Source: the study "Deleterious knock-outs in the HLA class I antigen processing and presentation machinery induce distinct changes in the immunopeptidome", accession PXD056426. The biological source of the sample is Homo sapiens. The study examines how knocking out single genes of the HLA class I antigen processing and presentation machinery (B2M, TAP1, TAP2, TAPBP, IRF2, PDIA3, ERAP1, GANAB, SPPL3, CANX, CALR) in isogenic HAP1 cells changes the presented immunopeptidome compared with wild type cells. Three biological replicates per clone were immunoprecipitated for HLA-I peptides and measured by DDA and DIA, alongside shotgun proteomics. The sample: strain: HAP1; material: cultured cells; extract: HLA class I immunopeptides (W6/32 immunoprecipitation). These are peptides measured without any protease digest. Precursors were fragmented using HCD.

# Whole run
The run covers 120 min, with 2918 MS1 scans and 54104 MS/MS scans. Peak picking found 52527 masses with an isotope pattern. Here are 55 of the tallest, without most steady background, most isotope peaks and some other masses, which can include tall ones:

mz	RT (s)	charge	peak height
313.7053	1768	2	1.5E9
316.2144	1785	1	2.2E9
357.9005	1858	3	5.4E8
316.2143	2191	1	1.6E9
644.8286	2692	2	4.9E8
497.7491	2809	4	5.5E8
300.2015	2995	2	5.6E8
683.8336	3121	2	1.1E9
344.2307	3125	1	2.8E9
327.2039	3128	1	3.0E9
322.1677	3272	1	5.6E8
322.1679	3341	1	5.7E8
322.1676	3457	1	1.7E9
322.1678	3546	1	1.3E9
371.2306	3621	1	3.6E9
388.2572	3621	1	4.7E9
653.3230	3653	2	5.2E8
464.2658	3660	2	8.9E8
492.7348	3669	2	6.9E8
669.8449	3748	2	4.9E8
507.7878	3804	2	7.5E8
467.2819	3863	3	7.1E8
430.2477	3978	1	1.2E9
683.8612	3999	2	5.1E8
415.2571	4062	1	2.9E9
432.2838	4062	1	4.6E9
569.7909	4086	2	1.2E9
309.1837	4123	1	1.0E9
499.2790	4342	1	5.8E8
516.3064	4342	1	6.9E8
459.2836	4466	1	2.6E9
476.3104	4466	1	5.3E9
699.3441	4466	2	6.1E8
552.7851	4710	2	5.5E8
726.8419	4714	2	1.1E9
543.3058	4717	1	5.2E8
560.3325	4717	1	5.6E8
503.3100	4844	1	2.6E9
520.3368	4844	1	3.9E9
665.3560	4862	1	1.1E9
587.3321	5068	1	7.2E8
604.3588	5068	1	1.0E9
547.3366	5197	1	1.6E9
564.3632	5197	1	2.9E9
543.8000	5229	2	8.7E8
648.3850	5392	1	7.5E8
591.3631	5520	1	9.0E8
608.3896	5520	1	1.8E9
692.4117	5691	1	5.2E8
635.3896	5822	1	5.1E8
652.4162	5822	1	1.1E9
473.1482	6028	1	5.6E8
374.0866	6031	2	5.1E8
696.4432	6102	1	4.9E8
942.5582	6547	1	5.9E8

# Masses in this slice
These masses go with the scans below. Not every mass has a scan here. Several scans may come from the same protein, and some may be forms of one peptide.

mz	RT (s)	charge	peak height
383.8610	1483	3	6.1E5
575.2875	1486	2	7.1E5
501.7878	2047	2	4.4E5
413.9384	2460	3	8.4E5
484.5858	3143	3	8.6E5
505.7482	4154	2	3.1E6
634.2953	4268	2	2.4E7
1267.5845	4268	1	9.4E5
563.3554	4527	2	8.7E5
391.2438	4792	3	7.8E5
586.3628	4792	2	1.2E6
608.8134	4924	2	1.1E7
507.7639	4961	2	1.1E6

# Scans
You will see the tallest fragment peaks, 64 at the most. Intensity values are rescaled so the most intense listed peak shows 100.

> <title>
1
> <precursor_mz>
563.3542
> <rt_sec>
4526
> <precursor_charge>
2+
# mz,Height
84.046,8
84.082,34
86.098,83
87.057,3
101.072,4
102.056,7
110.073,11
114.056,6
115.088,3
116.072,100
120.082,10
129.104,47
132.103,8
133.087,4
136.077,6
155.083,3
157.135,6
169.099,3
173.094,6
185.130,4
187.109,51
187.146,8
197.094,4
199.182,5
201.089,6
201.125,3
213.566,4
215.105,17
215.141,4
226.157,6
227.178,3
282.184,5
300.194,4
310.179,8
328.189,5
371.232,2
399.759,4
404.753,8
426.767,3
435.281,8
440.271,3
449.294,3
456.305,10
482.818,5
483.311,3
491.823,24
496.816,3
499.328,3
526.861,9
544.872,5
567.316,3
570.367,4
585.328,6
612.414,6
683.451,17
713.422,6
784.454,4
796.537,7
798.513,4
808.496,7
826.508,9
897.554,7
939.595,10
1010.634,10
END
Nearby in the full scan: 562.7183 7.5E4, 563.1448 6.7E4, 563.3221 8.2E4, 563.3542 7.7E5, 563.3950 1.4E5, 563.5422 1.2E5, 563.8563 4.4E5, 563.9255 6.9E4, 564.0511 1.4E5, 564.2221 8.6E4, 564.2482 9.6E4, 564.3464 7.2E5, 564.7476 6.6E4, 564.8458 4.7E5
Potential peptides:
1. [Acetyl]-ATLKEKLIAP, probability 99%
From: L-lactate dehydrogenase B chain (LDHB, P07195)
Assignments: [(84.046, "Imm-E-H2O"), (84.082, "Imm-K-NH3"), (86.098, "Imm-L/I"), (102.056, "Imm-E"), (114.056, "b1"), (116.072, "y1"), (157.135, "int. IA-CO"), (169.099, "y2-H2O"), (185.130, "int. IA"), (187.109, "y2"), (187.146, "int. TL-CO"), (197.094, "b2-H2O"), (199.182, "int. LI-CO"), (215.105, "b2"), (215.141, "int. TL"), (227.178, "int. LI"), (282.184, "y3-H2O"), (300.194, "y3"), (310.179, "b3-H2O"), (328.189, "b3"), (371.232, "int. LKE"), (399.759, "y7^2"), (404.753, "b7-H2O^2"), (456.305, "y8^2"), (496.816, "b9-H2O^2"), (499.328, "int. LKEK"), (567.316, "b5-H2O"), (585.328, "b5"), (713.422, "b6"), (798.513, "y7"), (808.496, "b7-H2O"), (826.508, "b7"), (939.595, "b8"), (1010.634, "b9")]

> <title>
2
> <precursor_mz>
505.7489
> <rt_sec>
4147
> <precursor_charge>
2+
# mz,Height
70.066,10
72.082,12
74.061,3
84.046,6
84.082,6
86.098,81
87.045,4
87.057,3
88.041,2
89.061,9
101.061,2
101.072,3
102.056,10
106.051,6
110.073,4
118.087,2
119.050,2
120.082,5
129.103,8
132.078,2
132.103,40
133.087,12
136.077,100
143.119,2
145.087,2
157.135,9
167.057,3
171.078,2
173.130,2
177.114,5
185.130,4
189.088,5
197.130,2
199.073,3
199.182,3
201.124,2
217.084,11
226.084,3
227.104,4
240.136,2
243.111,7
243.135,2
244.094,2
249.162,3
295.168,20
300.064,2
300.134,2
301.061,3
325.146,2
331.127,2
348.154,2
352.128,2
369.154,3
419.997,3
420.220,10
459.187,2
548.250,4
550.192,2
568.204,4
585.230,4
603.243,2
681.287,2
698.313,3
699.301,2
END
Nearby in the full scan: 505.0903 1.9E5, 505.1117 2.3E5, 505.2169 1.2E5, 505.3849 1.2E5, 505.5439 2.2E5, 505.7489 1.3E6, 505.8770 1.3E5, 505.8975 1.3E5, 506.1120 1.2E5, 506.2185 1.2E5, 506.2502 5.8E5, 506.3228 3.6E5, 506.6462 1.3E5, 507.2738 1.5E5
Potential peptides:
1. SENQGSIYL, probability 99%
From: RNA exonuclease 5 (REXO5, Q96IC2)
Assignments: [(84.046, "Imm-E-H2O"), (86.098, "Imm-L/I"), (87.057, "Imm-N"), (101.072, "Imm-Q"), (102.056, "Imm-E"), (132.103, "y1"), (136.077, "Imm-Y"), (173.130, "int. SI-CO"), (189.088, "a2"), (199.073, "b2-H2O"), (201.124, "int. SI"), (217.084, "b2"), (226.084, "int. EN-H2O"), (243.111, "int. NQ"), (244.094, "int. EN"), (295.168, "y2"), (300.134, "int. NQG"), (331.127, "b3"), (459.187, "b4"), (585.230, "b6-H2O"), (603.243, "b6"), (698.313, "b7-H2O"), (699.301, "b7-NH3")]

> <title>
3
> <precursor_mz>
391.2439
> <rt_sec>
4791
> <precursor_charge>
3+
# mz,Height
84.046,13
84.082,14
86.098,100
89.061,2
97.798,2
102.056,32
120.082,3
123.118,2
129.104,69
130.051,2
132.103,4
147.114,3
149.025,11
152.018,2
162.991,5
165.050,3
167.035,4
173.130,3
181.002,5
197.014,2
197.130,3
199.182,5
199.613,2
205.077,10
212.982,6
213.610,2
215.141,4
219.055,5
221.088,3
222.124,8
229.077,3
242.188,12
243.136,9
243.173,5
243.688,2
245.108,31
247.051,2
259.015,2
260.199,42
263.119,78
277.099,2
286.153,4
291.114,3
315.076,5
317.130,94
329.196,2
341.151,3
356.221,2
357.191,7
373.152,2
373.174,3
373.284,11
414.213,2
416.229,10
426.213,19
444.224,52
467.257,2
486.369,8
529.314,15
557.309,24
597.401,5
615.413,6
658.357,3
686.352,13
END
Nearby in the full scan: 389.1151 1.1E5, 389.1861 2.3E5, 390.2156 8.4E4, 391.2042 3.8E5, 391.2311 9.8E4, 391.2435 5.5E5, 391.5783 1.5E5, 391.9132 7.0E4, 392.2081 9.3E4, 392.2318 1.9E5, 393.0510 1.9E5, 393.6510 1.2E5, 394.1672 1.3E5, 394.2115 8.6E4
Potential peptides:
1. REASLELIKL, probability 99%
From: TBC1 domain family member 14 (TBC1D14, Q9P2M4) (or a close relative)
Assignments: [(84.046, "Imm-E-H2O"), (84.082, "Imm-K-NH3"), (86.098, "Imm-L/I"), (102.056, "Imm-E"), (132.103, "y1"), (213.610, "b4-H2O^2"), (242.188, "y2-H2O"), (243.173, "y2-NH3"), (243.688, "y4^2"), (260.199, "y2"), (286.153, "b2"), (329.196, "a3"), (356.221, "int. LEL"), (357.191, "b3"), (373.284, "y3"), (416.229, "a4"), (426.213, "b4-H2O"), (444.224, "b4"), (486.369, "y4"), (529.314, "a5"), (557.309, "b5"), (597.401, "y5-H2O"), (615.413, "y5"), (658.357, "a6"), (686.352, "b6")]

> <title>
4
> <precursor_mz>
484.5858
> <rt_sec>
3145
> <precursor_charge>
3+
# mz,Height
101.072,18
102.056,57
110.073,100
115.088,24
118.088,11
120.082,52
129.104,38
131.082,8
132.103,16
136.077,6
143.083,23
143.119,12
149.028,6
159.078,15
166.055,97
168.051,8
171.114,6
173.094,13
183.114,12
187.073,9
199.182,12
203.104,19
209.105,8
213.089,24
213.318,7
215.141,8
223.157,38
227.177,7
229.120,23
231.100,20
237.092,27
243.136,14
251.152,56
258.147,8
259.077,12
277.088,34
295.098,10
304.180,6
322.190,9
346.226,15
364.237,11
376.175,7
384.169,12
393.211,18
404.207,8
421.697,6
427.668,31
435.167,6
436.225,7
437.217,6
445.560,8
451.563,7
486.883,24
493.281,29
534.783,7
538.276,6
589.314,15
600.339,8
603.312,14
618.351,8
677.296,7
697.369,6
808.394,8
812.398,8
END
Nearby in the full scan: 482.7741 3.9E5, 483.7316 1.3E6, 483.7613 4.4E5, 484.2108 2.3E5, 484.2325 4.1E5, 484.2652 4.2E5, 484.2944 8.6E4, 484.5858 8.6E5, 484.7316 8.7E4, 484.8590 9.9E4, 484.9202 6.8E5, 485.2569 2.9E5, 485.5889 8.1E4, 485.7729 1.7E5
Potential peptides:
1. HLLEFGEKNHEV, probability 99%
From: Transcription factor IIIB 90 kDa subunit (BRF1, Q92994)
Assignments: [(102.056, "Imm-E"), (110.073, "Imm-H"), (118.088, "y1"), (120.082, "Imm-F"), (223.157, "a2"), (229.120, "y2-H2O"), (251.152, "b2"), (346.226, "b3-H2O"), (364.237, "b3"), (493.281, "b4"), (534.783, "b9^2"), (603.312, "b10^2"), (697.369, "b6"), (812.398, "y7")]

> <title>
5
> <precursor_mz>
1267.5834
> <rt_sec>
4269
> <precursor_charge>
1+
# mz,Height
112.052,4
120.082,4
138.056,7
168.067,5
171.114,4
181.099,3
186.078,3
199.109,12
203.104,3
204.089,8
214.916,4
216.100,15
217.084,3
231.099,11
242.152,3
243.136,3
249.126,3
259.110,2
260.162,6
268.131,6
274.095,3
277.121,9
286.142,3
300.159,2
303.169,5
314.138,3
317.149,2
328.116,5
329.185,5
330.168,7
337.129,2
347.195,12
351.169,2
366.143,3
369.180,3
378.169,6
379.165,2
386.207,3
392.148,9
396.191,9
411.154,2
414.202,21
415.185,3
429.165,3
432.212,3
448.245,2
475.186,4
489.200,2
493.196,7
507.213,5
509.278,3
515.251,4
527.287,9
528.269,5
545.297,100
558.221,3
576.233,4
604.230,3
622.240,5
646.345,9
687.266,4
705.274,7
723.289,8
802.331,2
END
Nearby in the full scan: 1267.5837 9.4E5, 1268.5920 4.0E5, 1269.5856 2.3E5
Potential peptides:
1. TEFEDTPTSQL, probability 99%
From: Transcription factor IIIB 90 kDa subunit (BRF1, Q92994)
Assignments: [(120.082, "Imm-F"), (171.114, "int. TP-CO"), (181.099, "int. TP-H2O"), (199.109, "int. TP"), (203.104, "a2"), (216.100, "int. SQ"), (217.084, "int. DT"), (231.099, "b2"), (242.152, "y2-H2O"), (249.126, "int. EF-CO"), (259.110, "int. EF-H2O"), (260.162, "y2"), (268.131, "int. PTS-H2O"), (277.121, "int. EF"), (286.142, "int. PTS"), (300.159, "int. TPT"), (314.138, "int. DTP"), (317.149, "int. TSQ"), (329.185, "y3-H2O"), (347.195, "y3"), (378.169, "b3"), (392.148, "int. FED"), (414.202, "int. PTSQ"), (415.185, "int. DTPT"), (448.245, "y4"), (493.196, "int. FEDT"), (507.213, "b4"), (527.287, "y5-H2O"), (528.269, "y5-NH3"), (545.297, "y5"), (604.230, "b5-H2O"), (622.240, "b5"), (646.345, "y6"), (705.274, "b6-H2O"), (723.289, "b6"), (802.331, "b7-H2O")]

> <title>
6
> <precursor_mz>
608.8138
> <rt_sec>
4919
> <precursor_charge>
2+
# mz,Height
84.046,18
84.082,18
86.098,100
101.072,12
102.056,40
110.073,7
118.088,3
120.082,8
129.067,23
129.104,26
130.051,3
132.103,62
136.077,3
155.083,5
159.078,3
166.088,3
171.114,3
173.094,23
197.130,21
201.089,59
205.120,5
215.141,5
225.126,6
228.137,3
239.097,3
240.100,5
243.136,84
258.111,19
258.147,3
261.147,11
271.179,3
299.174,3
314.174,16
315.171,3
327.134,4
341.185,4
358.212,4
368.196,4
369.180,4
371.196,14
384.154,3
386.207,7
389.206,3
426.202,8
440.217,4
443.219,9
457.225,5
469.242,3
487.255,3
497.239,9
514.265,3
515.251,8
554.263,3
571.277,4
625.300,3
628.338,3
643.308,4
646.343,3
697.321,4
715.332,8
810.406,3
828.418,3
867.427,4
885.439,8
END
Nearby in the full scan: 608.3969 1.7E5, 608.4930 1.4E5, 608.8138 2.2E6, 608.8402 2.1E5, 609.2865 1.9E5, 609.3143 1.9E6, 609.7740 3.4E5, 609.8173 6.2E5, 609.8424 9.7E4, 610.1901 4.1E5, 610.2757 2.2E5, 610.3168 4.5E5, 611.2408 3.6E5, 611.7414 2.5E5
Potential peptides:
1. AELEQSGLGAEL, probability 99%
From: ATP synthase mitochondrial F1 complex assembly factor 1 (ATPAF1, Q5TC12)
Assignments: [(84.046, "Imm-E-H2O"), (86.098, "Imm-L/I"), (101.072, "Imm-Q"), (102.056, "Imm-E"), (129.067, "int. GA"), (132.103, "y1"), (171.114, "int. GL"), (173.094, "a2"), (201.089, "b2"), (228.137, "int. GLG"), (240.100, "int. EQ-H2O"), (243.136, "y2-H2O"), (258.111, "int. EQ"), (258.147, "int. SGL"), (261.147, "y2"), (299.174, "int. GLGA"), (314.174, "b3"), (315.171, "int. SGLG"), (371.196, "y4-H2O"), (386.207, "int. QSGL"), (389.206, "y4"), (443.219, "b4"), (571.277, "b5"), (628.338, "y7-H2O"), (646.343, "y7"), (697.321, "b7-H2O"), (715.332, "b7"), (810.406, "b8-H2O"), (828.418, "b8"), (867.427, "b9-H2O"), (885.439, "b9")]

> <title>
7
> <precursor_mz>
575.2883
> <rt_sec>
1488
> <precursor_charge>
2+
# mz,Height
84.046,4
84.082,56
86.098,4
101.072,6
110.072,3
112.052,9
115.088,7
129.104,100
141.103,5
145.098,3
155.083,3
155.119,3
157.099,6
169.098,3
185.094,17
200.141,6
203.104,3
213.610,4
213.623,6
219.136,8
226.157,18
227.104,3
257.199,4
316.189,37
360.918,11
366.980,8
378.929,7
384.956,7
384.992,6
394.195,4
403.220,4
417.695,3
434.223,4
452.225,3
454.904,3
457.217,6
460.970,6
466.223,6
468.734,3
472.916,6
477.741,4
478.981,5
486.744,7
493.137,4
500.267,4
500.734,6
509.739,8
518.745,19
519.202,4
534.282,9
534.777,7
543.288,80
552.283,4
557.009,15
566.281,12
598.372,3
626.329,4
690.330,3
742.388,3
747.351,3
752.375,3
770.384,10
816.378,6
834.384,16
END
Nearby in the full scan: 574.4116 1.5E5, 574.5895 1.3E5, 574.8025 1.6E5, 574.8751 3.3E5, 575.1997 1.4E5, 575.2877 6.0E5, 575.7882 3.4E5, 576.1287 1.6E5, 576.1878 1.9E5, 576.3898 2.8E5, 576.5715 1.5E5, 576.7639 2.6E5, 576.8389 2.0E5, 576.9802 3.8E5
Potential peptides:
1. REM[Oxidation]EKGSPSL, probability 99%
From: TBC1 domain family member 14 (TBC1D14, Q9P2M4)
Assignments: [(84.046, "Imm-E-H2O"), (84.082, "Imm-K-NH3"), (86.098, "Imm-L/I"), (219.136, "y2"), (316.189, "y3"), (403.220, "y4"), (417.695, "b7^2"), (457.217, "b8-H2O^2"), (466.223, "b8^2"), (500.734, "b9-H2O^2"), (509.739, "b9^2"), (543.288, "precursor-CH4SO^2"), (566.281, "precursor-H2O^2"), (626.329, "b5-CH4SO"), (690.330, "b5"), (747.351, "b6"), (770.384, "b7-CH4SO"), (816.378, "b7-H2O"), (834.384, "b7")]

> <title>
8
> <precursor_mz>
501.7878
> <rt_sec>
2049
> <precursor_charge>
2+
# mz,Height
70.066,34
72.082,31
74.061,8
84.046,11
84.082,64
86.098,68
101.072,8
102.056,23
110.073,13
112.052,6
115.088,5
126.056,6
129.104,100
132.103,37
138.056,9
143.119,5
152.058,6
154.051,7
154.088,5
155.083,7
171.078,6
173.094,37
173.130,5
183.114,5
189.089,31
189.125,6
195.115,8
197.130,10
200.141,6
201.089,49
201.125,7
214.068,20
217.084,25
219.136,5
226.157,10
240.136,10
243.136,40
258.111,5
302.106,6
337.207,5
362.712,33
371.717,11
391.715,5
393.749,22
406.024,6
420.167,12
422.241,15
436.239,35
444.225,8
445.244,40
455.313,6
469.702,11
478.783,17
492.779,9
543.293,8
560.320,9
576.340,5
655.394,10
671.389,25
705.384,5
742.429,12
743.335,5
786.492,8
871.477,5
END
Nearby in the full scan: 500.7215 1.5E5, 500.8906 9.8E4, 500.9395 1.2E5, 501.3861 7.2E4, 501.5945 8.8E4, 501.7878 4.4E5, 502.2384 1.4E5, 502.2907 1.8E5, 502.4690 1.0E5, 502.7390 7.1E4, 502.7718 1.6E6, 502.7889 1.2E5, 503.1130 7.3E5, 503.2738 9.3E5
Potential peptides:
1. SEARVKAEL, probability 99%
From: Transcription factor IIIB 90 kDa subunit (BRF1, Q92994)
Assignments: [(72.082, "Imm-V"), (84.046, "Imm-E-H2O"), (84.082, "Imm-K-NH3"), (86.098, "Imm-L/I"), (102.056, "Imm-E"), (132.103, "y1"), (189.089, "a2"), (217.084, "b2"), (243.136, "y2-H2O"), (362.712, "b7-H2O^2"), (371.717, "b7^2"), (393.749, "y7^2"), (436.239, "b8^2"), (444.225, "b4"), (455.313, "int. ARVK"), (492.779, "precursor-H2O^2"), (543.293, "b5"), (671.389, "b6"), (742.429, "b7"), (786.492, "y7"), (871.477, "b8")]

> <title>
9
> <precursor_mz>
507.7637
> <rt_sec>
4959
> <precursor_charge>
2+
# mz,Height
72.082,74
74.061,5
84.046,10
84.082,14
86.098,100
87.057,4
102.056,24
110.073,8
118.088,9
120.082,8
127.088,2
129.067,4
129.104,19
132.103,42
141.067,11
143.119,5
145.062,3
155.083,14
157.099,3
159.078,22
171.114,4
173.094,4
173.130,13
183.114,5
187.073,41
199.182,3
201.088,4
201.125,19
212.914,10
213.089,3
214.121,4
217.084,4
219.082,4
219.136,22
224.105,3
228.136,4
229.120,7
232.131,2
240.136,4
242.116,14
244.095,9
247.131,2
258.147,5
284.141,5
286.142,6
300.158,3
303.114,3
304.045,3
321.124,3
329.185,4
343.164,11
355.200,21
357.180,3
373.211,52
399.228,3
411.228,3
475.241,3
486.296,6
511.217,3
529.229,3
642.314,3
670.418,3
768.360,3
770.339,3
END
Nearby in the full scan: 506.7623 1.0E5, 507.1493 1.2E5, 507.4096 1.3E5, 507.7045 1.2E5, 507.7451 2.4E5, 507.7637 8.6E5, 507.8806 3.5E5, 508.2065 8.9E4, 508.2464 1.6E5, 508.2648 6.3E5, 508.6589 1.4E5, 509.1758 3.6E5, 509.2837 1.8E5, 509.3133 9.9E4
Potential peptides:
1. GEVGADLPGSL, probability 99%
From: Treslin (TICRR, Q7Z2Z1)
Assignments: [(72.082, "Imm-V"), (84.046, "Imm-E-H2O"), (86.098, "Imm-L/I"), (102.056, "Imm-E"), (127.088, "int. PG-CO"), (129.067, "int. GA"), (129.104, "int. VG-CO"), (132.103, "y1"), (145.062, "int. GS"), (155.083, "int. PG"), (157.099, "int. VG"), (159.078, "a2"), (187.073, "b2"), (201.125, "y2-H2O"), (219.136, "y2"), (224.105, "int. PGS-H2O"), (228.136, "int. VGA"), (229.120, "int. EV"), (242.116, "int. PGS"), (244.095, "int. GAD"), (258.147, "a3"), (286.142, "b3"), (300.158, "int. ADL"), (343.164, "b4"), (355.200, "y4-H2O"), (357.180, "int. EVGA"), (373.211, "y4"), (486.296, "y5"), (511.217, "b6-H2O"), (529.229, "b6"), (642.314, "b7")]

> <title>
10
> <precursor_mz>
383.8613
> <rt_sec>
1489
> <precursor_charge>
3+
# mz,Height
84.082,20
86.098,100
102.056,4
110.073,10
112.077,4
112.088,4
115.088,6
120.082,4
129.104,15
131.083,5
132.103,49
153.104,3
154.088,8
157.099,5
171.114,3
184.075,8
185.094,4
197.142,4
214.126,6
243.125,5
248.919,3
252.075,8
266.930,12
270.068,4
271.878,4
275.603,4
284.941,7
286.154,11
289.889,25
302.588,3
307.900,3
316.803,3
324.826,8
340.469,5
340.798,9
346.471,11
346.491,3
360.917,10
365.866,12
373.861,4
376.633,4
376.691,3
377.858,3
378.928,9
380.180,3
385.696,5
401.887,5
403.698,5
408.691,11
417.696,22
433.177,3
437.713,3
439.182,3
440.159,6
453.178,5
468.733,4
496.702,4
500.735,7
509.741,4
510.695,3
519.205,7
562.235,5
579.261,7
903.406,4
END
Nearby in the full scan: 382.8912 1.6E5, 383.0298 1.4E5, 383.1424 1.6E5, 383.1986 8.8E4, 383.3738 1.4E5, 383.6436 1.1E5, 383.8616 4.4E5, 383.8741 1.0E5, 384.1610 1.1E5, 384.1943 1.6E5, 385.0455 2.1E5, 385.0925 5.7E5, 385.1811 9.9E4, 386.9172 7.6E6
Potential peptides:
1. REM[Oxidation]EKGSPSL, probability 99%
From: TBC1 domain family member 14 (TBC1D14, Q9P2M4)
Assignments: [(84.082, "Imm-K-NH3"), (86.098, "Imm-L/I"), (102.056, "Imm-E"), (112.088, "Imm-R-NH3"), (132.103, "y1"), (286.154, "b2"), (377.858, "precursor-H2O^3"), (408.691, "b7-H2O^2"), (417.696, "b7^2"), (500.735, "b9-H2O^2"), (509.741, "b9^2"), (562.235, "b4")]

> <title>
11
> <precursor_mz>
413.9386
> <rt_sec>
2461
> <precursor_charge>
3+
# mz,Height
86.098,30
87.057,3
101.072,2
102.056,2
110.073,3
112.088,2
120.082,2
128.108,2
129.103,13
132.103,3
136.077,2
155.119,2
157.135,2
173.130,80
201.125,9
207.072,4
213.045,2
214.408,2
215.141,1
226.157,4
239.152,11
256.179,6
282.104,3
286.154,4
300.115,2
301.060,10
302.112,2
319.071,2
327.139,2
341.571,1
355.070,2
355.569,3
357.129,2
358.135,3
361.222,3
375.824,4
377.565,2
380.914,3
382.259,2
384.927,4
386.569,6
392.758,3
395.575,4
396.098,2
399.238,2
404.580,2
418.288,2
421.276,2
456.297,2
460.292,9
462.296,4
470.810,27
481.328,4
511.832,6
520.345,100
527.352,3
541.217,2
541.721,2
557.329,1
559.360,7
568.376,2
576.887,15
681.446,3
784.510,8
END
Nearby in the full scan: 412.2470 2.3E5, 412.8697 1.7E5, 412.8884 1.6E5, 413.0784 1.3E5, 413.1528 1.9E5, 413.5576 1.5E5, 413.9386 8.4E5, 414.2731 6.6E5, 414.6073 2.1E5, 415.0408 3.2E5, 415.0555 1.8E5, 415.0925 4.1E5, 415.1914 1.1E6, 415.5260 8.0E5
Potential peptides:
1. SLVRPKVVRSV, probability 99%
From: DNA replication licensing factor MCM3 (MCM3, P25205)
Assignments: [(86.098, "Imm-L/I"), (112.088, "Imm-R-NH3"), (173.130, "a2"), (201.125, "b2"), (226.157, "int. PK"), (256.179, "int. VR"), (361.222, "y3"), (382.259, "int. RPK"), (384.927, "y10^3"), (392.758, "y7^2"), (456.297, "b4"), (460.292, "y4"), (462.296, "y8-NH3^2"), (470.810, "y8^2"), (481.328, "int. VRPK"), (511.832, "y9-NH3^2"), (520.345, "y9^2"), (559.360, "y5"), (568.376, "y10-NH3^2"), (576.887, "y10^2"), (681.446, "b6"), (784.510, "y7")]

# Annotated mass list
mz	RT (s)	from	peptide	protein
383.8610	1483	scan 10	REM[Oxidation]EKGSPSL	TBC1D14
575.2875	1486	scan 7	REM[Oxidation]EKGSPSL	TBC1D14
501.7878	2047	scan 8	SEARVKAEL	BRF1
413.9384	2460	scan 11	SLVRPKVVRSV	MCM3
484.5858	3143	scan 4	HLLEFGEKNHEV	BRF1
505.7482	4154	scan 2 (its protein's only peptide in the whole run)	SENQGSIYL	REXO5 (rests on one peptide)
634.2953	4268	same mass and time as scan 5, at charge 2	TEFEDTPTSQL	BRF1
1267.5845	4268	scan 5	TEFEDTPTSQL	BRF1
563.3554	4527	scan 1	[Acetyl]-ATLKEKLIAP	LDHB
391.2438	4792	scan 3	REASLELIKL	TBC1D14 (or a close relative)
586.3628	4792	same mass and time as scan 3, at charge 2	REASLELIKL	TBC1D14 (or a close relative)
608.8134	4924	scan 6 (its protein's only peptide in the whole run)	AELEQSGLGAEL	ATPAF1 (rests on one peptide)
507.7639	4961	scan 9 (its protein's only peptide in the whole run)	GEVGADLPGSL	TICRR (rests on one peptide)

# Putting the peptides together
- Scans 3, 7 and 10: 2 peptides of TBC1 domain family member 14 (TBC1D14, Q9P2M4). These scans cover residues 459-468 and 682-691 of its 693 residues. 1 of the peptides could also come from a close relative.
- Scans 4, 5 and 8: 3 peptides of Transcription factor IIIB 90 kDa subunit (BRF1, Q92994). These scans cover residues 192-203, 265-275 and 465-473 of its 677 residues.